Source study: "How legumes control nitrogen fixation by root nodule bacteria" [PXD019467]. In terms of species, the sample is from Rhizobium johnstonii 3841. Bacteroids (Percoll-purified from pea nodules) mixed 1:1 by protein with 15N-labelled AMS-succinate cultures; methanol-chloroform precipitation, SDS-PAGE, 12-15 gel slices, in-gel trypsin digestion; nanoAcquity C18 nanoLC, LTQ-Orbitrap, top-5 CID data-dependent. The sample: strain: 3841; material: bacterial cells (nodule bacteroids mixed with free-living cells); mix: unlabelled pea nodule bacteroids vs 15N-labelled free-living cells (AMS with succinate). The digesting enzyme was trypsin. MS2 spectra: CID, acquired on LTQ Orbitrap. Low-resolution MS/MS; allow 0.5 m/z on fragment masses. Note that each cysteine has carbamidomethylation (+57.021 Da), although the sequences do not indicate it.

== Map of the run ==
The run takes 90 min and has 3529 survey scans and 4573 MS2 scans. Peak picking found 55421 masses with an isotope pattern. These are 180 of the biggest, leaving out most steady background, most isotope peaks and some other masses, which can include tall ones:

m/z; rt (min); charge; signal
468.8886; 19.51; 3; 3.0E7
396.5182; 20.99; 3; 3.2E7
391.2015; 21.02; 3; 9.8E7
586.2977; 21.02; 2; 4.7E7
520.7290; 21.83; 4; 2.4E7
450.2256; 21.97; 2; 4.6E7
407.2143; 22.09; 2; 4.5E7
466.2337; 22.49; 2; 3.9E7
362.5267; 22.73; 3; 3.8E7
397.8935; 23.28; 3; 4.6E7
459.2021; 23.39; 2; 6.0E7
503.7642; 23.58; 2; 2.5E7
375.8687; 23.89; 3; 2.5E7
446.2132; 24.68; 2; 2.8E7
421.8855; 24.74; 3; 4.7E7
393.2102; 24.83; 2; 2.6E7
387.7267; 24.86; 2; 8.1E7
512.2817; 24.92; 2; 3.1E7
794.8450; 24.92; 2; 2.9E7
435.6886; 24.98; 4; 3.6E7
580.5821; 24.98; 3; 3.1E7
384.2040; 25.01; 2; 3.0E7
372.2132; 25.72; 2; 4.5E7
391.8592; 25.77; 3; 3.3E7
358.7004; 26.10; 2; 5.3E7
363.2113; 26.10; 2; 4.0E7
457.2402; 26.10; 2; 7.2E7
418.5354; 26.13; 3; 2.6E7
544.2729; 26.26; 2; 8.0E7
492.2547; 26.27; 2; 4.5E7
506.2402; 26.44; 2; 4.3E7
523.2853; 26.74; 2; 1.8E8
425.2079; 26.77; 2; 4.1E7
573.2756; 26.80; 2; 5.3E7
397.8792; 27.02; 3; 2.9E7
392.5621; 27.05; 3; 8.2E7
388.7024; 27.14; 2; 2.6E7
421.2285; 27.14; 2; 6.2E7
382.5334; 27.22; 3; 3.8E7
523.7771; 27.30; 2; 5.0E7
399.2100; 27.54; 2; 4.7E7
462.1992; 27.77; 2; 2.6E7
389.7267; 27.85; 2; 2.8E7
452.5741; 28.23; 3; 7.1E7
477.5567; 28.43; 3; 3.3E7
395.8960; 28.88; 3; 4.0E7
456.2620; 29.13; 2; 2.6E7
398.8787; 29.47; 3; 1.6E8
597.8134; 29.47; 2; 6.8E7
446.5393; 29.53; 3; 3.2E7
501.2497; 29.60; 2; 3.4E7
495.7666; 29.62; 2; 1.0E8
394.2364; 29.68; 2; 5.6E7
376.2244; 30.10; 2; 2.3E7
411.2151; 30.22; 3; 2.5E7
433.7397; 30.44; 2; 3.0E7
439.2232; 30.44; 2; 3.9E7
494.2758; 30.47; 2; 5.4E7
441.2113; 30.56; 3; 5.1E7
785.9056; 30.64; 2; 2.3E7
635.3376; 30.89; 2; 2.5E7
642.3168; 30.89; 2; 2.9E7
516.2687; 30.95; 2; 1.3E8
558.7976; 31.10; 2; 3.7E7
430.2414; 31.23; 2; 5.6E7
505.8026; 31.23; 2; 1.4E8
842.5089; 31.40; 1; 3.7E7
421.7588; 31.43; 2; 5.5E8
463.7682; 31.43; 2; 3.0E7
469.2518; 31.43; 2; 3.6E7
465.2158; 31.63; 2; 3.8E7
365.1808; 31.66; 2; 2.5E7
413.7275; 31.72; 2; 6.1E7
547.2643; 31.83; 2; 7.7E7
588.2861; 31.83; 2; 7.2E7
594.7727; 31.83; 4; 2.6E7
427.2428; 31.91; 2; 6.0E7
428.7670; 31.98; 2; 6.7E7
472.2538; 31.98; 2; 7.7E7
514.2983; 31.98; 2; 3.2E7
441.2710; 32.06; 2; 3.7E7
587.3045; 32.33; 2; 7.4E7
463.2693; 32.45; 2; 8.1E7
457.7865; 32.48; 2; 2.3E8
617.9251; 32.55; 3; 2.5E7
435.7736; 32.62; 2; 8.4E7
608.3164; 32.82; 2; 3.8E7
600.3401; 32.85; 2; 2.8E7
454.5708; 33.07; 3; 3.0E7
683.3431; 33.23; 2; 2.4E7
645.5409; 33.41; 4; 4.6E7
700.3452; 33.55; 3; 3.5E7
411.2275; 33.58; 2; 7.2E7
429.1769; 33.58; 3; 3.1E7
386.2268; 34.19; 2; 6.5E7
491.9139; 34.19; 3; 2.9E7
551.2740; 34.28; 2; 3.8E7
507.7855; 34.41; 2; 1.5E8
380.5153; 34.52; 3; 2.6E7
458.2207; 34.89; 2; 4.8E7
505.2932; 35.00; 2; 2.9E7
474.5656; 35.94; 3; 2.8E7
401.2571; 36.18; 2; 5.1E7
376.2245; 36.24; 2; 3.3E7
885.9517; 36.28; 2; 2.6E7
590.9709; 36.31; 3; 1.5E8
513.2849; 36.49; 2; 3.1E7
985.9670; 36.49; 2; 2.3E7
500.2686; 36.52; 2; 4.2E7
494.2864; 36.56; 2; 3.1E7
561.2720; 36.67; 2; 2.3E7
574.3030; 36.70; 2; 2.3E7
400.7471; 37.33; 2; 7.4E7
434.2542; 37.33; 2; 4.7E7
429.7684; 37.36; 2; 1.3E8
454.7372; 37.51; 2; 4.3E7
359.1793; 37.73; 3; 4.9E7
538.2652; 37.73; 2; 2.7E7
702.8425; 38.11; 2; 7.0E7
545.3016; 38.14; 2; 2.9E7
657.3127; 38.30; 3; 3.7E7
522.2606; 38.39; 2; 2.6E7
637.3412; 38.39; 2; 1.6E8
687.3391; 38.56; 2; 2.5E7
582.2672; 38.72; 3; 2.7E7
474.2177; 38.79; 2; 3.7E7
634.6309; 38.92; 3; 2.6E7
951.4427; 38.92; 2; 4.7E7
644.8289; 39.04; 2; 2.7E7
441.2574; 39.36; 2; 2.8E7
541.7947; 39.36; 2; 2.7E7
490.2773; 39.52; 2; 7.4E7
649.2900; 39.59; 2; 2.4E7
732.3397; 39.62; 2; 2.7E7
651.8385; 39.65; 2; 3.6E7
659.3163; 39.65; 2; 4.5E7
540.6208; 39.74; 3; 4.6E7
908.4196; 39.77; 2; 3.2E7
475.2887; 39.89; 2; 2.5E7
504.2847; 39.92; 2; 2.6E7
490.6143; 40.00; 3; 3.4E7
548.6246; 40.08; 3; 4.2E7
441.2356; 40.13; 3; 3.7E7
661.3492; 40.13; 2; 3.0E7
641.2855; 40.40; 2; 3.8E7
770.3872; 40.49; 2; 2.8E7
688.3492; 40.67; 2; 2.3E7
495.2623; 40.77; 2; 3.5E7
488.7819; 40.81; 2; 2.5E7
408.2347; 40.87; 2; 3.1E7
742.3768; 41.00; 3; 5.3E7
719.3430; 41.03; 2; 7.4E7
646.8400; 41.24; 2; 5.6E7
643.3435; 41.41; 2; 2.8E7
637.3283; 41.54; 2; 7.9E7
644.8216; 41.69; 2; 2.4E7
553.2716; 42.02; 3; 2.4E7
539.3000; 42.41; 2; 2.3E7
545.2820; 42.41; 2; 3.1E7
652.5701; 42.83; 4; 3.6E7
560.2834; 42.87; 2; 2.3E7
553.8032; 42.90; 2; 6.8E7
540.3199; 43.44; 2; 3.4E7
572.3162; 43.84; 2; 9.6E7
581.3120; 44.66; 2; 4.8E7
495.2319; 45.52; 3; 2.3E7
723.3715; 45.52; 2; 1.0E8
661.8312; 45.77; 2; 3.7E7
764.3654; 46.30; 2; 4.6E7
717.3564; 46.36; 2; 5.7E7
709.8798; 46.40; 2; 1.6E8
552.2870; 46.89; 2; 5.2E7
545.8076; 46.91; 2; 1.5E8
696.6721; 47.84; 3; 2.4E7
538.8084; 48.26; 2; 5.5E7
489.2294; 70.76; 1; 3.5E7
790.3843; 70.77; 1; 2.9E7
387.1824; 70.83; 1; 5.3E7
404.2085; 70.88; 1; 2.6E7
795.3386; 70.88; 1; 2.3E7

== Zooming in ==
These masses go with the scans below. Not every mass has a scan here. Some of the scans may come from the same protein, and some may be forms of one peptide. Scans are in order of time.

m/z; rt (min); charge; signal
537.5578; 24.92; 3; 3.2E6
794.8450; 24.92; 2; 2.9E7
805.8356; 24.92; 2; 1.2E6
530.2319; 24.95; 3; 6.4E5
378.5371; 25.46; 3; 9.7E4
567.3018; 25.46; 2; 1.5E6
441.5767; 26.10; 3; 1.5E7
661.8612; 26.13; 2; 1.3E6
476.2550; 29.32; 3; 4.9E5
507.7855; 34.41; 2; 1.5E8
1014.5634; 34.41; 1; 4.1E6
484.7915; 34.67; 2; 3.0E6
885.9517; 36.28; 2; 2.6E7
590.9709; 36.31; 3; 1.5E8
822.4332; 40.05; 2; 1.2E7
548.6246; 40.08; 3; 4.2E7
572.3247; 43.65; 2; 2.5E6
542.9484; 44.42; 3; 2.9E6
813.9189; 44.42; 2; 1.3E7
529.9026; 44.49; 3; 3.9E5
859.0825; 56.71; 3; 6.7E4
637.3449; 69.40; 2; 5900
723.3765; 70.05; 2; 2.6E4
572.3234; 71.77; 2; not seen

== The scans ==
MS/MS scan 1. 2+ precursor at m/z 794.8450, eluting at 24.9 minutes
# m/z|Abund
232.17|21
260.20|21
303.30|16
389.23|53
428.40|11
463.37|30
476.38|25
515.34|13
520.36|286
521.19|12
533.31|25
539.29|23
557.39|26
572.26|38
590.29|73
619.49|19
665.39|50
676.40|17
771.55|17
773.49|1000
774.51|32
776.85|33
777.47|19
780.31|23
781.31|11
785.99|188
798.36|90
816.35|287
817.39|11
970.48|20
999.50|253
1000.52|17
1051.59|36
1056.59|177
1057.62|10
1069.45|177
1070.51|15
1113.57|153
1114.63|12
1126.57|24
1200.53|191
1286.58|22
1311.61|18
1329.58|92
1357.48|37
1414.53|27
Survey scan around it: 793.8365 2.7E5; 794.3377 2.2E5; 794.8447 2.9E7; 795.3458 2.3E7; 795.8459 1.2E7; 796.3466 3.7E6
Explained peaks: 260.20 is b2+, 303.30 is y3+, 389.23 is b3+, 463.37 is y4+, 476.38 is b4+, 520.36 is y5+, 521.19 is y5+ isotope, 533.31 is b5+, 557.39 is y12++, 572.26 is b6-H2O+, 590.29 is b6+, 665.39 is y14++, 676.40 is y7+, 773.49 is y8+, 774.51 is y8+ isotope, 785.99 is parent-H2O++, 798.36 is b8-H2O+, 816.35 is b8+, 817.39 is b8+ isotope, 970.48 is b10+, 999.50 is y10+, 1000.52 is y10+ isotope, 1051.59 is b11-H2O+, 1056.59 is y11+, 1057.62 is y11+ isotope, 1069.45 is b11+, 1070.51 is b11+ isotope, 1113.57 is y12+, 1114.63 is y12+ isotope, 1126.57 is b12+, 1200.53 is y13+, 1286.58 is b13+, 1329.58 is y14+, 1357.48 is b14+, 1414.53 is b15+
Leading candidate: CVESGGPEPGVGCAGR
Certainty: firm, 99%
Protein: Nitrogenase iron protein (nifH, Q1M7Z2)

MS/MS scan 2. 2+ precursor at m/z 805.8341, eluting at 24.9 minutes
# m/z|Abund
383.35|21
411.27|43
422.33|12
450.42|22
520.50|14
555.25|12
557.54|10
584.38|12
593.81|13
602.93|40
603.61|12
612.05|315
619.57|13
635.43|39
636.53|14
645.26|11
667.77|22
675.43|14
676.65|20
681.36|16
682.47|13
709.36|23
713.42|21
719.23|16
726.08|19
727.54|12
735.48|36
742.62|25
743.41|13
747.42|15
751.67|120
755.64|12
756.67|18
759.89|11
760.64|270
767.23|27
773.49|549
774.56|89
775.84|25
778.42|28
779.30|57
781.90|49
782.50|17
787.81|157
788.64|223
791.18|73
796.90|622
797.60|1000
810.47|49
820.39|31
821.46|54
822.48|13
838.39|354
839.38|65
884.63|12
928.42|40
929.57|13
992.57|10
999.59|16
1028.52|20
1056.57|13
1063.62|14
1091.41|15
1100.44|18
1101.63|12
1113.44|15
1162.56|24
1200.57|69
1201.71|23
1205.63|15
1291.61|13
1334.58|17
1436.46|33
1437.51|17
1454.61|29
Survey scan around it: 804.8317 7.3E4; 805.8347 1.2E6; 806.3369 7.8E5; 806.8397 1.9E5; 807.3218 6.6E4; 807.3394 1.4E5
Relative to scan 1, this peptide measures about 21.98 Da heavier. Shared peaks include that scan's y8+ and y13+. Moved by the same mass: that scan's b3+ to 411.27, b6+ to 612.05, b8+ to 838.39, b15+ to 1436.46.
Explained peaks: 383.35 is a3+, 411.27 is b3+, 612.05 is b6+, 709.36 is b7+, 773.49 is y8+, 774.56 is y8+ isotope, 796.90 is parent-H2O++, 810.47 is a8+, 820.39 is b8-H2O+, 838.39 is b8+, 839.38 is b8+ isotope, 1200.57 is y13+, 1201.71 is y13+ isotope, 1436.46 is b15+, 1437.51 is b15+ isotope
Leading candidate: CVESGGPEPGVGCAGR, carrying a sodium ion in place of a proton (+21.982 Da) at an undetermined site
Certainty: good, 90%
Protein: Nitrogenase iron protein (nifH, Q1M7Z2)

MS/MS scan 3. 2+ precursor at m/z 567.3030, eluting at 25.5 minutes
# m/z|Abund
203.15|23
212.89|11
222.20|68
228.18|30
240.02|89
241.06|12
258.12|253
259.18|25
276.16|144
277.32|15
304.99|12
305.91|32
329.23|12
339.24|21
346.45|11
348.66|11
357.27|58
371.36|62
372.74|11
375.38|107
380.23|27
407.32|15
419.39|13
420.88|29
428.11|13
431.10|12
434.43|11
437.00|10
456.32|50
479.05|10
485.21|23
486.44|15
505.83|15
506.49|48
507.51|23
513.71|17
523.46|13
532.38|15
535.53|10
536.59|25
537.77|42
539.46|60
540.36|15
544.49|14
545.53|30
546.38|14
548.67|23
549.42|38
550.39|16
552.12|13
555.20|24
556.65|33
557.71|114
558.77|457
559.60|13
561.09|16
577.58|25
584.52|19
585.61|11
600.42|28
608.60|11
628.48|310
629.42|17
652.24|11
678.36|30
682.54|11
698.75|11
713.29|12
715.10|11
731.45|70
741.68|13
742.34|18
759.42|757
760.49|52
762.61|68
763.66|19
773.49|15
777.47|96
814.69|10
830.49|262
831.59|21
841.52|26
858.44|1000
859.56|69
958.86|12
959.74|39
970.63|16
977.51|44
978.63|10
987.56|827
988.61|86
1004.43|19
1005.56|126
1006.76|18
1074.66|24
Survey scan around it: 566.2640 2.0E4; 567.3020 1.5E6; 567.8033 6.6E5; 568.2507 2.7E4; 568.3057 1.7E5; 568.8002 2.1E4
Explained peaks: 228.18 is b2+, 258.12 is y2-H2O+, 276.16 is y2+, 339.24 is b3-H2O+, 375.38 is y3+, 456.32 is b4+, 539.46 is b5-H2O+, 558.77 is parent-H2O++, 600.42 is a6+, 628.48 is b6+, 629.42 is b6+ isotope, 678.36 is y6+, 731.45 is a7+, 759.42 is b7+, 777.47 is y7+, 830.49 is a8+, 841.52 is b8-NH3+, 858.44 is b8+, 859.56 is b8+ isotope, 977.51 is y9+, 978.63 is y9+ isotope, 987.56 is b9+, 988.61 is b9+ isotope
Leading candidate: RAEVTAMVEK
Certainty: firm, 99%
Protein: Dihydrodipicolinate synthase (pRL100268, Q1M7N5)

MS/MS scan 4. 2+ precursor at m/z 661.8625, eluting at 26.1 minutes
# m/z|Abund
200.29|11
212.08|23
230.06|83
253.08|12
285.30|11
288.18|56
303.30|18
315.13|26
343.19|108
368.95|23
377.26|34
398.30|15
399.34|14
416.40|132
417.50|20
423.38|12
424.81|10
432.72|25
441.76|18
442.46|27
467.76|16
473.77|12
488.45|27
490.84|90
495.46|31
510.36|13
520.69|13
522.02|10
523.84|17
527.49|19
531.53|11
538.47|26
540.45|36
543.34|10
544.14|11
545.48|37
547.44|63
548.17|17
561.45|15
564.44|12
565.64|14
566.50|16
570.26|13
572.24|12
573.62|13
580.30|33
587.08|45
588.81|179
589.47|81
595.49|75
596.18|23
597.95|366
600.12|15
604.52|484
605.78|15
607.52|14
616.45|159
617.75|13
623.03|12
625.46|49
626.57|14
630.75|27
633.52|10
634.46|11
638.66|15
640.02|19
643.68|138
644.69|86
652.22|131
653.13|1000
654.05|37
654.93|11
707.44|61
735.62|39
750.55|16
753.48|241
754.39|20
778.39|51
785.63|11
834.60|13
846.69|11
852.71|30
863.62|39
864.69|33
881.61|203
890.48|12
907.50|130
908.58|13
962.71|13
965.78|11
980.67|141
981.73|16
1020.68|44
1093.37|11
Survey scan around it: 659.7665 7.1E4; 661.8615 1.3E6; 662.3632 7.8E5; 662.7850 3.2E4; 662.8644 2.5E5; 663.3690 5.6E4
Explained peaks: 212.08 is b2-H2O+, 230.06 is b2+, 315.13 is a3+, 343.19 is b3+, 377.26 is y6++, 416.40 is y3+, 417.50 is y3+ isotope, 490.84 is y8++, 545.48 is y4+, 547.44 is y9++, 588.81 is b10++, 604.52 is y10++, 616.45 is y5+, 653.13 is parent-H2O++, 707.44 is b6+, 735.62 is y6-H2O+, 753.48 is y6+, 754.39 is y6+ isotope, 778.39 is b7+, 863.62 is y7-H2O+, 881.61 is y7+, 907.50 is b8+, 908.58 is b8+ isotope, 980.67 is y8+, 981.73 is y8+ isotope, 1020.68 is b9+
Leading candidate: DNIVQHAELRK
Certainty: firm, 99%
Protein: Nitrogenase iron protein (nifH, Q1M7Z2)

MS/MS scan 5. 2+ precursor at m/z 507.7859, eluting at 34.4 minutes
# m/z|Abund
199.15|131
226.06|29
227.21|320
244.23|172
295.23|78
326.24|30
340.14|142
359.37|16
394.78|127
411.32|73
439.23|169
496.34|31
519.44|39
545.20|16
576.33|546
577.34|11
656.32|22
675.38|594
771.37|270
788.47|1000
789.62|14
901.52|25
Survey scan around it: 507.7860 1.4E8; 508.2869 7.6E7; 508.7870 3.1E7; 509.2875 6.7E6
Explained peaks: 199.15 is a2+, 226.06 is y2-H2O+, 227.21 is b2+, 244.23 is y2+, 340.14 is b3+, 359.37 is y3+, 394.78 is y7++, 411.32 is a4+, 439.23 is b4+, 496.34 is b5+, 519.44 is y4+, 576.33 is y5+, 577.34 is y5+ isotope, 656.32 is b6+, 675.38 is y6+, 771.37 is b7+ or y7-NH3+, 788.47 is y7+, 789.62 is y7+ isotope, 901.52 is y8+
Leading candidate: ILIVGCDPK
Certainty: firm, 99%
Protein: Nitrogenase iron protein (nifH, Q1M7Z2)

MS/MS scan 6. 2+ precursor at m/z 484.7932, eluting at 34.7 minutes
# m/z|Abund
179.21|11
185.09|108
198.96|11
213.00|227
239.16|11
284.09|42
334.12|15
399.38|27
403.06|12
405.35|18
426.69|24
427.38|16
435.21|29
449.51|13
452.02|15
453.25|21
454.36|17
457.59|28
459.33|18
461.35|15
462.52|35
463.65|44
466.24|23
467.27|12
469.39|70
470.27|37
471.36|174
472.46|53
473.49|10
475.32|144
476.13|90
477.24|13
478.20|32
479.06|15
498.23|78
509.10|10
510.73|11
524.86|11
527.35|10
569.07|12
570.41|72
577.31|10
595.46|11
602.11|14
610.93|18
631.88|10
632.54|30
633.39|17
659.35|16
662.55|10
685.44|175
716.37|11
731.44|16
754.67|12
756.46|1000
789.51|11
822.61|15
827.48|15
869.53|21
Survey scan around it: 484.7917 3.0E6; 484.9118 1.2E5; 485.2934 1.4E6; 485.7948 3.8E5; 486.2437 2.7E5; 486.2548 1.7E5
Explained peaks: 185.09 is a2+, 213.00 is b2+, 284.09 is b3+, 399.38 is b4+, 435.21 is y8++, 453.25 is y4-H2O+, 471.36 is y4+, 472.46 is y4+ isotope, 475.32 is parent-H2O++, 498.23 is b5+, 570.41 is y5+, 685.44 is y6+, 756.46 is y7+, 869.53 is y8+
Leading candidate: VLADVPNIK
Certainty: firm, 99%
Protein: Dihydrodipicolinate synthase (pRL100268, Q1M7N5)

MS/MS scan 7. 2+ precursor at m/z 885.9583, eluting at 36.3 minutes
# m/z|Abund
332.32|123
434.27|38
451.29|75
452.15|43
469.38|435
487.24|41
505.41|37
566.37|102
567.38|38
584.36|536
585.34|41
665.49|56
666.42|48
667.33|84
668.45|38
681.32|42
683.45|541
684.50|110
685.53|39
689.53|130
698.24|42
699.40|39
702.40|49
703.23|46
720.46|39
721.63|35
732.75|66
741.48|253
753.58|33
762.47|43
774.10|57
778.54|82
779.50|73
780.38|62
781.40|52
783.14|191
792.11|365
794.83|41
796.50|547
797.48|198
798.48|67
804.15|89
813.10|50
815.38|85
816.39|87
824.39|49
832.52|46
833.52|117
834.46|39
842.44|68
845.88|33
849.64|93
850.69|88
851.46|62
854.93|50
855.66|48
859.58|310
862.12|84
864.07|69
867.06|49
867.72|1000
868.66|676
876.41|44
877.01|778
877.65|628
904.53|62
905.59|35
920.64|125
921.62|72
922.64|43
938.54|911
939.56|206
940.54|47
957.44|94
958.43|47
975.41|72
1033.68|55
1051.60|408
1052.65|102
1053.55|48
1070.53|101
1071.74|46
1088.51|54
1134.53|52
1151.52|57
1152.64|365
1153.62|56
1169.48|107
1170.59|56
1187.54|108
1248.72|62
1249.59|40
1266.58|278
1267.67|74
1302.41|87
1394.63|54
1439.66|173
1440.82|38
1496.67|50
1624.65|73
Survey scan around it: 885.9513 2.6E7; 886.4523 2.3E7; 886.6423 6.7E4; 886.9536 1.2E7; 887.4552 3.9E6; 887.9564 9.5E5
Explained peaks: 332.32 is y3+, 451.29 is y4-H2O+, 469.38 is y4+, 487.24 is b5-H2O+, 505.41 is b5+, 566.37 is y5-H2O+, 584.36 is y5+, 585.34 is y5+ isotope, 665.49 is y6-H2O+, 683.45 is y6+, 684.50 is y6+ isotope, 702.40 is b7-H2O+, 720.46 is b7+, 741.48 is y14++, 778.54 is y7-H2O+, 783.14 is y15-H2O++, 792.11 is y15++, 796.50 is y7+, 797.48 is y7+ isotope, 815.38 is b8-H2O+, 816.39 is b8-NH3+, 833.52 is b8+, 834.46 is b8+ isotope, 849.64 is y8-H2O+, 867.72 is y8+, 868.66 is y8+ isotope, 877.01 is parent-H2O++, 904.53 is b9+, 905.59 is b9+ isotope, 920.64 is y9-H2O+, 938.54 is y9+, 939.56 is y9+ isotope, 957.44 is b10-H2O+, 975.41 is b10+, 1033.68 is y10-H2O+, 1051.60 is y10+, 1052.65 is y10+ isotope, 1070.53 is b11-H2O+, 1088.51 is b11+, 1152.64 is y11+, 1153.62 is y11+ isotope, 1169.48 is b12-H2O+, 1187.54 is b12+, 1248.72 is y12-H2O+, 1249.59 is y12-H2O+ isotope, 1266.58 is y12+, 1267.67 is y12+ isotope, 1439.66 is b14+, 1440.82 is b14+ isotope, 1496.67 is b15+
Leading candidate: STTSQNTLAALVDHGQK
Certainty: firm, 99%
Protein: Nitrogenase iron protein (nifH, Q1M7Z2)

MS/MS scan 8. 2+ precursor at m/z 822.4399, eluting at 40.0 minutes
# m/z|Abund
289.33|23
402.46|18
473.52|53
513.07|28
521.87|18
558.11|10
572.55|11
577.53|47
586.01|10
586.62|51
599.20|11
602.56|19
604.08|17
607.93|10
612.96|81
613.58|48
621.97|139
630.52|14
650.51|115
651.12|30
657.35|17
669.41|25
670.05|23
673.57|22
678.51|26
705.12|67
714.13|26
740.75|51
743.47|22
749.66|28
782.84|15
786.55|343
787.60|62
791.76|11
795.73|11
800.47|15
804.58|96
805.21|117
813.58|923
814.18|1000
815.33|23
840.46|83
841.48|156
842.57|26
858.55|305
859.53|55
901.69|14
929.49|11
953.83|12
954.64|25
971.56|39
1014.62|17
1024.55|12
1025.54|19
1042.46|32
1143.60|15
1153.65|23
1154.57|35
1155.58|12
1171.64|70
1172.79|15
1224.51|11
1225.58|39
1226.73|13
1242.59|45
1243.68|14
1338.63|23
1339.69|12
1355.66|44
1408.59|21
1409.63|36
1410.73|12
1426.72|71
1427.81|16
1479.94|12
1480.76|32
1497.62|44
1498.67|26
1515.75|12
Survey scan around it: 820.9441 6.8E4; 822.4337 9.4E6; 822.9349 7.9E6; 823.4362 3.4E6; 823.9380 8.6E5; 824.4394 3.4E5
Explained peaks: 289.33 is y3+, 612.96 is b11-H2O++ or b5-NH3+, 621.97 is b11++, 650.51 is y12++, 673.57 is y7+, 743.47 is b6+, 786.55 is y8+, 787.60 is y8+ isotope, 813.58 is parent-H2O++, 840.46 is b7-H2O+, 841.48 is b7-NH3+, 842.57 is b7-NH3+ isotope, 858.55 is b7+, 859.53 is b7+ isotope, 954.64 is b8-NH3+, 971.56 is b8+, 1042.46 is b9+, 1153.65 is b10-H2O+, 1154.57 is b10-NH3+, 1155.58 is b10-NH3+ isotope, 1171.64 is b10+, 1172.79 is b10+ isotope, 1225.58 is b11-NH3+, 1226.73 is b11-NH3+ isotope, 1242.59 is b11+, 1243.68 is b11+ isotope, 1338.63 is b12-NH3+, 1339.69 is b12-NH3+ isotope, 1355.66 is b12+, 1409.63 is b13-NH3+, 1410.73 is b13-NH3+ isotope, 1426.72 is b13+, 1427.81 is b13+ isotope, 1480.76 is b14-NH3+
Leading candidate: QTDRELDLAEALAAK
Certainty: firm, 99%
Protein: Nitrogenase iron protein (nifH, Q1M7Z2)

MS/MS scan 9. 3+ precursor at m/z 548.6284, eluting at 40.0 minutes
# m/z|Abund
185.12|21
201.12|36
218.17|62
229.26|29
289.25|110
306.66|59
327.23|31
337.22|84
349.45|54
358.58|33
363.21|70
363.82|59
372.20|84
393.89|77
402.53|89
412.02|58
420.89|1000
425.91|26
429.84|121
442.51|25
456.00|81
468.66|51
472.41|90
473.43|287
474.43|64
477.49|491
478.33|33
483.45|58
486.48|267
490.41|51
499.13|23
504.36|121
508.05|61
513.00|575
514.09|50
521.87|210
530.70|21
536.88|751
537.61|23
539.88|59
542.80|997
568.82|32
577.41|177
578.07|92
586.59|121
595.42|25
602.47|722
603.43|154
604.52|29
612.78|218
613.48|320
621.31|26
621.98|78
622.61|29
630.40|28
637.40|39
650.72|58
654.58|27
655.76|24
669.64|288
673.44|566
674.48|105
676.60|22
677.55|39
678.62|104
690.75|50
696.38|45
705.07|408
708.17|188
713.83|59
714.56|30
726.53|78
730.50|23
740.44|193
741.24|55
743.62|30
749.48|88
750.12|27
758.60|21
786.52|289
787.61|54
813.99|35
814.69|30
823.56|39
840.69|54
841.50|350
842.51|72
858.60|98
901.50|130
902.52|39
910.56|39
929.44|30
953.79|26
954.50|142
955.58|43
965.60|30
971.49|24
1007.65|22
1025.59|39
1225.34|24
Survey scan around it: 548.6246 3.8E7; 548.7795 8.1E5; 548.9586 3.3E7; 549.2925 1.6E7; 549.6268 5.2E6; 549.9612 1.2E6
The same neutral mass as scan 8, at another charge and at about the same time. The peaks in common include that scan's b8+, b11++, y3+, y7+ and y8+.
Explained peaks: 201.12 is y2-NH3+, 218.17 is y2+, 289.25 is y3+, 337.22 is y7++, 372.20 is b6++, 393.89 is y8++, 420.89 is b7-H2O++, 429.84 is b7++, 472.41 is y13+++, 473.43 is y5+, 474.43 is y5+ isotope, 477.49 is b8-H2O++, 486.48 is b8++, 513.00 is b9-H2O++, 521.87 is b9++, 542.80 is parent-H2O+++, 577.41 is b10-H2O++, 586.59 is b10++, 602.47 is y6+, 603.43 is y6+ isotope, 612.78 is b11-H2O++, 621.98 is b11++, 630.40 is b5+, 669.64 is b12-H2O++, 673.44 is y7+, 674.48 is y7+ isotope, 678.62 is b12++, 705.07 is b13-H2O++, 708.17 is y13++, 740.44 is b14-H2O++, 749.48 is b14++ or y14-H2O++, 758.60 is y14++, 786.52 is y8+, 787.61 is y8+ isotope, 901.50 is y9+, 902.52 is y9+ isotope, 954.50 is b8-NH3+, 955.58 is b8-NH3+ isotope, 971.49 is b8+
Leading candidate: QTDRELDLAEALAAK
Certainty: firm, 99%
Protein: Nitrogenase iron protein (nifH, Q1M7Z2)

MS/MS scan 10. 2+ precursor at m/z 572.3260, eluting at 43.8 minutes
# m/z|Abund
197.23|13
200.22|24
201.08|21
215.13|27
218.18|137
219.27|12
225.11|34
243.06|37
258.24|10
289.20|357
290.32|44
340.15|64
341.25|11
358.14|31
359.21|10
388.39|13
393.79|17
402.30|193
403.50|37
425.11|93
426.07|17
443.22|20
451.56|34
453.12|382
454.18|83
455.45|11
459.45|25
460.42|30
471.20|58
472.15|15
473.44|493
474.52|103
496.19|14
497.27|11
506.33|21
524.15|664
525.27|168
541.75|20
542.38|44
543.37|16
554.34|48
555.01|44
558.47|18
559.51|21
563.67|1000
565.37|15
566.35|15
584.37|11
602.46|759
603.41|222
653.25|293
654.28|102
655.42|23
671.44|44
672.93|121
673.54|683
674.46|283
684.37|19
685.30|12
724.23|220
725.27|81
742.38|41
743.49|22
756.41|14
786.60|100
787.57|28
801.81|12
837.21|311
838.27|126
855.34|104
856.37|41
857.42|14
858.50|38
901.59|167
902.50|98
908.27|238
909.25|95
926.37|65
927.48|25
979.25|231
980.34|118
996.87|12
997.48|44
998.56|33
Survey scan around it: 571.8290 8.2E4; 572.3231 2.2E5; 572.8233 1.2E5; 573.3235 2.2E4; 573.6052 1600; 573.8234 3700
Against scan 9, the neutral mass is about 500.23 Da lighter. The peaks in common include scan 9's y2+, y3+, y5+, y6+, y7+, y8+ and y9+. Shifted by that mass: scan 9's b8+ to 471.20 (b4+ here).
Explained peaks: 200.22 is y2-H2O+, 215.13 is a2+, 218.18 is y2+, 225.11 is b2-H2O+, 243.06 is b2+, 289.20 is y3+, 340.15 is b3-H2O+, 358.14 is b3+, 359.21 is b3+ isotope, 402.30 is y4+, 403.50 is y4+ isotope, 453.12 is b4-H2O+, 454.18 is b4-H2O+ isotope, 471.20 is b4+, 472.15 is b4+ isotope, 473.44 is y5+, 474.52 is y5+ isotope, 542.38 is b5+, 543.37 is b5+ isotope, 563.67 is parent-H2O++, 602.46 is y6+, 603.41 is y6+ isotope, 653.25 is b6-H2O+, 654.28 is b6-H2O+ isotope, 671.44 is b6+, 673.54 is y7+, 674.46 is y7+ isotope, 742.38 is b7+, 743.49 is b7+ isotope, 786.60 is y8+, 787.57 is y8+ isotope, 855.34 is b8+, 856.37 is b8+ isotope, 901.59 is y9+, 902.50 is y9+ isotope, 926.37 is b9+, 927.48 is b9+ isotope, 997.48 is b10+, 998.56 is b10+ isotope
Leading candidate: ELDLAEALAAK
Certainty: good, 90%
Protein: Nitrogenase iron protein (nifH, Q1M7Z2)

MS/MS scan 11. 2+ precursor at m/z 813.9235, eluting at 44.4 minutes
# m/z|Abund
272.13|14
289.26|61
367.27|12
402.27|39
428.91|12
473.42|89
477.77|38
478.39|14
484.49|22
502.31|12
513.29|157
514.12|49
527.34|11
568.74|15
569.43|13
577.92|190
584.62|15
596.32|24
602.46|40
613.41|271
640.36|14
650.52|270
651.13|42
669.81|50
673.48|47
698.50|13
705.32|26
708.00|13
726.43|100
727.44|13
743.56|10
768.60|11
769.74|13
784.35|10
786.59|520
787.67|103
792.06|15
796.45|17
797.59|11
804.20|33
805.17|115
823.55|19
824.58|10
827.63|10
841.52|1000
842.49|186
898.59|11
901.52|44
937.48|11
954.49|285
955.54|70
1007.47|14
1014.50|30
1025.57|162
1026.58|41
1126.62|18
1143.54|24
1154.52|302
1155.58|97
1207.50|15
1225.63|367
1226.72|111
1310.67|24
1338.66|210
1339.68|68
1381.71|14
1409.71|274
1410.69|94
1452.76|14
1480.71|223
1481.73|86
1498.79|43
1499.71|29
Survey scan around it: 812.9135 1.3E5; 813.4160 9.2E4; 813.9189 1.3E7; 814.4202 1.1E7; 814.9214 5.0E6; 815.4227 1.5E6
Against scan 9, this peptide measures about 17.03 Da lighter. Shared peaks include scan 9's y3+, y5+, y6+, y7+, y8+ and y9+. Moved by the same mass, divided by the ion's charge: that scan's b5+ to 613.41, b8+ to 954.49, b8++ to 477.77, b9++ to 513.29, b10++ to 577.92.
Explained peaks: 289.26 is y3+, 402.27 is y4+, 473.42 is y5+, 477.77 is b8++, 484.49 is b4+, 513.29 is b9++, 577.92 is b10++, 596.32 is b5-NH3+, 602.46 is y6+, 613.41 is b5+, 650.52 is y12++, 673.48 is y7+, 726.43 is b6+, 727.44 is b6+ isotope, 786.59 is y8+, 787.67 is y8+ isotope, 805.17 is parent-H2O++, 841.52 is b7+, 842.49 is b7+ isotope, 901.52 is y9+, 954.49 is b8+, 955.54 is b8+ isotope, 1014.50 is y10+, 1025.57 is b9+, 1026.58 is b9+ isotope, 1143.54 is y11+, 1154.52 is b10+, 1155.58 is b10+ isotope, 1225.63 is b11+, 1226.72 is b11+ isotope, 1310.67 is a12+, 1338.66 is b12+, 1339.68 is b12+ isotope, 1409.71 is b13+, 1410.69 is b13+ isotope, 1480.71 is b14+, 1481.73 is b14+ isotope, 1498.79 is y14-NH3+, 1499.71 is y14-NH3+ isotope
Leading candidate: [-17.0265]-QTDRELDLAEALAAK
Certainty: firm, 99%
Protein: Nitrogenase iron protein (nifH, Q1M7Z2)

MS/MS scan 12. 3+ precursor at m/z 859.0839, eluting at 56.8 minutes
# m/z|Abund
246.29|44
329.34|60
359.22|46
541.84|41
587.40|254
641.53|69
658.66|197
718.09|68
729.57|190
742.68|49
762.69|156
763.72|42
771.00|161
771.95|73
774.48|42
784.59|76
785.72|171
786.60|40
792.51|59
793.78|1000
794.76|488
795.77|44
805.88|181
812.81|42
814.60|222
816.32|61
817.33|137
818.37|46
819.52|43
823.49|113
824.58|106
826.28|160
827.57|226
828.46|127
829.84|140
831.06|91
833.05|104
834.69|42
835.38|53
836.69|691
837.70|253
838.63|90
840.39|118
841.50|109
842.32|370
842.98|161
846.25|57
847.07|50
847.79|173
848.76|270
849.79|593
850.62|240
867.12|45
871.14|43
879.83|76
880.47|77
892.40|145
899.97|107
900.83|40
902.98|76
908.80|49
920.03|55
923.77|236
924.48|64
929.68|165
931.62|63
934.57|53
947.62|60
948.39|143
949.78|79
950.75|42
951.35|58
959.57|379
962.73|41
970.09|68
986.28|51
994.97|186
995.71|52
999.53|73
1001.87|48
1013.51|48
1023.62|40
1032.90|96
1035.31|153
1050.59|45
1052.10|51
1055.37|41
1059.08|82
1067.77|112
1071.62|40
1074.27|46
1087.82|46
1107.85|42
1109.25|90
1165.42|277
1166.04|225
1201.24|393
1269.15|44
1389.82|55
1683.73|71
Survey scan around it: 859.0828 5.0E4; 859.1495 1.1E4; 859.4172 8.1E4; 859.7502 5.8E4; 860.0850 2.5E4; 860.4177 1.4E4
Explained peaks: 246.29 is y2+, 329.34 is b3+, 359.22 is y3+, 587.40 is y5+, 641.53 is y6-NH3+, 658.66 is y6+, 729.57 is y7+, 742.68 is y13++, 771.00 is y14++, 814.60 is y15++, 817.33 is b7+, 818.37 is b7+ isotope, 842.32 is b15++, 892.40 is y8+, 929.68 is y17++, 931.62 is b8-NH3+, 948.39 is b8+, 959.57 is b17++, 994.97 is b18++, 1052.10 is b19++, 1067.77 is y19++, 1109.25 is b20++, 1166.04 is b21++, 1201.24 is b22++, 1683.73 is b15+
Leading candidate: AQEIYIVMSGEM[+15.9949]MALYAANNIAR
Certainty: tentative, 55%
Also possible: AQEIYIVMSGEMM[+15.9949]ALYAANNIAR, tentative, 45%
Positional isomers that this scan does not fully resolve.
Protein: Nitrogenase iron protein (nifH, Q1M7Z2)

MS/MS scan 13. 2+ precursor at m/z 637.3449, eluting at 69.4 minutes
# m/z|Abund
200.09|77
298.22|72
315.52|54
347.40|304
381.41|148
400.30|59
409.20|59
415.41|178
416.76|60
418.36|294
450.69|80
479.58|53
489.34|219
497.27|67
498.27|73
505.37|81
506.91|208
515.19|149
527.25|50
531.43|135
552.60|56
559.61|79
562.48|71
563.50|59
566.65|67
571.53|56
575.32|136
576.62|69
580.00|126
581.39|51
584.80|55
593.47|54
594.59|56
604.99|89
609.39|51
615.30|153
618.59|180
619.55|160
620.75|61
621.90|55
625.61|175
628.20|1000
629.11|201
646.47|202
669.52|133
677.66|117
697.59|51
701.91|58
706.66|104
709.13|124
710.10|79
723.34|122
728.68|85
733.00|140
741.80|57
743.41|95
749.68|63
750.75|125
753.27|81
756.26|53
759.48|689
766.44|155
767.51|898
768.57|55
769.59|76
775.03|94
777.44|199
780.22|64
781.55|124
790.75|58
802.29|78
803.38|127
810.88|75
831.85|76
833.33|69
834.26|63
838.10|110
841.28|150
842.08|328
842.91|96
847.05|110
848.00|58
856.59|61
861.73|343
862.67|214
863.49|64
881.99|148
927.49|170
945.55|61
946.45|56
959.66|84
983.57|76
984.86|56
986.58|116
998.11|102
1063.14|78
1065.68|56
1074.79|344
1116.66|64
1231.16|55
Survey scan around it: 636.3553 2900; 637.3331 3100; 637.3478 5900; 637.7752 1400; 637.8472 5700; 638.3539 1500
Explained peaks: 200.09 is b2+, 298.22 is b3-NH3+, 347.40 is y3+, 400.30 is y4-H2O+, 418.36 is y4+, 497.27 is b5-H2O+, 498.27 is b5-NH3+, 515.19 is b5+, 531.43 is y5+, 646.47 is y6+, 743.41 is b7+, 759.48 is y7+, 856.59 is b8+, 927.49 is b9+, 959.66 is y9+, 1074.79 is y10+
Leading candidate: AQDTVLDLAATR
Certainty: firm, 99%
Protein: Nitrogenase iron protein (nifH, Q1M7Z2)

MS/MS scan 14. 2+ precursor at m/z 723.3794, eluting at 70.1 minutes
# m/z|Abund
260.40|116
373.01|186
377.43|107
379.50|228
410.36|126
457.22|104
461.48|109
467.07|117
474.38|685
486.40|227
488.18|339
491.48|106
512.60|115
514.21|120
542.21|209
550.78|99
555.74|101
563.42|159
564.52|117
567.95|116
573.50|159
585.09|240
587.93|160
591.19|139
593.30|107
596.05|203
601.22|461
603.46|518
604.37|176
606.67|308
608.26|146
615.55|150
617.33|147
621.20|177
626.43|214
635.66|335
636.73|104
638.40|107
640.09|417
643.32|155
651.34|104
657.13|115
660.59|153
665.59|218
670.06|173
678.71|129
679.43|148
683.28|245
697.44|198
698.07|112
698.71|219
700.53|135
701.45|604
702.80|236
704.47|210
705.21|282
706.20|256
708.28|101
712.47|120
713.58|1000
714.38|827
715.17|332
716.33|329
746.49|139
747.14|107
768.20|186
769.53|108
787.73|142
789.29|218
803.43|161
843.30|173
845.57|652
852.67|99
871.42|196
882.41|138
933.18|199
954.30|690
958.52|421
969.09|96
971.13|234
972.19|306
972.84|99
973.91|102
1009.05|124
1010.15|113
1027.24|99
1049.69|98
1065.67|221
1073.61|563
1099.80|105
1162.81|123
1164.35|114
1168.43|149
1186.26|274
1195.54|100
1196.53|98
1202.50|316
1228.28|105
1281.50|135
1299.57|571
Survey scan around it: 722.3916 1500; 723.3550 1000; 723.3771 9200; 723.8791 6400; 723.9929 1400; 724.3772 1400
Explained peaks: 373.01 is b4+, 457.22 is y4-NH3+, 474.38 is y4+, 488.18 is b5+, 601.22 is b6+, 603.46 is y5+, 604.37 is y5+ isotope, 843.30 is b8+, 845.57 is y7+, 958.52 is y8+, 972.19 is b9+, 1073.61 is y9+, 1168.43 is b11-H2O+, 1202.50 is y10+, 1281.50 is b12-H2O+, 1299.57 is b12+
Leading candidate: GSVEDLELEDVLK
Certainty: firm, 99%
Protein: Nitrogenase iron protein (nifH, Q1M7Z2)

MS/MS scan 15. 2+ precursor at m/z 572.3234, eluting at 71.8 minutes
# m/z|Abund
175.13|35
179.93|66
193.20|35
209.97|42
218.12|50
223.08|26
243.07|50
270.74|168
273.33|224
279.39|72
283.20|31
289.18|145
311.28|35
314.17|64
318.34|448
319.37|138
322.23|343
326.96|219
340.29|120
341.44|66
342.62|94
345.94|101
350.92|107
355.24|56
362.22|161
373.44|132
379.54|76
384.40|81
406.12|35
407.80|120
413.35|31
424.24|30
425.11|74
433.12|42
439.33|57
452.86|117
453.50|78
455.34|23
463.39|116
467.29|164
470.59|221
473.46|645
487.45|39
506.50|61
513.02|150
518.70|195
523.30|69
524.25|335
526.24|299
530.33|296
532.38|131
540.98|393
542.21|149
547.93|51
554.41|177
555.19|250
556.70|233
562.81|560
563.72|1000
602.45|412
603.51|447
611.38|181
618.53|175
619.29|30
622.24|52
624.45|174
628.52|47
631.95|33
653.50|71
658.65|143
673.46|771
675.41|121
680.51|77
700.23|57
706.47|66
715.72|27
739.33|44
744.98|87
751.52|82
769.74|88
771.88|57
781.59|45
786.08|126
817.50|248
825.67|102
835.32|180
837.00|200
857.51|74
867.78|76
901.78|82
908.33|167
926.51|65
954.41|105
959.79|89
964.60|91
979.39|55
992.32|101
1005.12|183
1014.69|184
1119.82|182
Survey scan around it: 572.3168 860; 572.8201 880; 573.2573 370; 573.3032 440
Same precursor as scan 10, but 28 min later. Shared peaks include that scan's b2+, b9+, y2+, y3+, y5+, y6+, y7+ and y9+.
Explained peaks: 218.12 is y2+, 243.07 is b2+, 289.18 is y3+, 340.29 is b3-H2O+, 384.40 is y4-H2O+, 473.46 is y5+, 524.25 is b5-H2O+, 563.72 is parent-H2O++, 602.45 is y6+, 653.50 is b6-H2O+, 673.46 is y7+, 901.78 is y9+, 926.51 is b9+, 1014.69 is y10+
Leading candidate: ELDLAEALAAK
Certainty: good, 90%
Protein: Nitrogenase iron protein (nifH, Q1M7Z2)

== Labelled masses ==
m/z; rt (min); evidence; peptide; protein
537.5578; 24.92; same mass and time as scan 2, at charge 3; CVESGGPEPGVGCAGR plus a sodium ion in place of a proton (+21.982 Da), site not determined; nifH
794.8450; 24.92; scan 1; CVESGGPEPGVGCAGR; nifH
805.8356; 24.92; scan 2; CVESGGPEPGVGCAGR + a sodium ion in place of a proton (+21.982 Da) (site open); nifH
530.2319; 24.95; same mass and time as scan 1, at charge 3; CVESGGPEPGVGCAGR; nifH
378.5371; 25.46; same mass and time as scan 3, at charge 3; RAEVTAMVEK; Dihydrodipicolinate synthase (Q1M7N5)
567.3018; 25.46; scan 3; RAEVTAMVEK; Dihydrodipicolinate synthase (Q1M7N5)
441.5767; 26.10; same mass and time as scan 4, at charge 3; DNIVQHAELRK; nifH
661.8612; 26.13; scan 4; DNIVQHAELRK; nifH
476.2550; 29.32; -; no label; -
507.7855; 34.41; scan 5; ILIVGCDPK; nifH
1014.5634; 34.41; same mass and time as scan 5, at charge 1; ILIVGCDPK; nifH
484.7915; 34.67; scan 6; VLADVPNIK; Dihydrodipicolinate synthase (Q1M7N5)
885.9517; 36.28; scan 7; STTSQNTLAALVDHGQK; nifH
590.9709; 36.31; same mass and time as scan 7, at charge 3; STTSQNTLAALVDHGQK; nifH
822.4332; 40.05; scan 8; QTDRELDLAEALAAK; nifH
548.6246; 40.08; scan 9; QTDRELDLAEALAAK; nifH
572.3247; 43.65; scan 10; ELDLAEALAAK; nifH
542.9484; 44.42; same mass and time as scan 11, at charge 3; [-17.0265]-QTDRELDLAEALAAK; nifH
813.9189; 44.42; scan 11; [-17.0265]-QTDRELDLAEALAAK; nifH
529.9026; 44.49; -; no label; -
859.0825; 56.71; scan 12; AQEIYIVMSGEM[+15.9949]MALYAANNIAR (site uncertain); nifH
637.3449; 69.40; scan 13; AQDTVLDLAATR; nifH
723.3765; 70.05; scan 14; GSVEDLELEDVLK; nifH
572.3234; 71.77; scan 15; ELDLAEALAAK; nifH

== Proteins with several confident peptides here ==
- Scans 1, 2, 4, 5, 7, 8, 9, 10, 11, 12, 13, 14 and 15: 9 peptides of Nitrogenase iron protein (nifH, Q1M7Z2). These scans cover residues 18-43, 55-79, 87-102, 145-167, 189-203 and 215-225 of its 297 residues.
- Scans 3 and 6: 2 peptides of Dihydrodipicolinate synthase (pRL100268, Q1M7N5). These scans cover residues 153-161 and 281-290 of its 303 residues.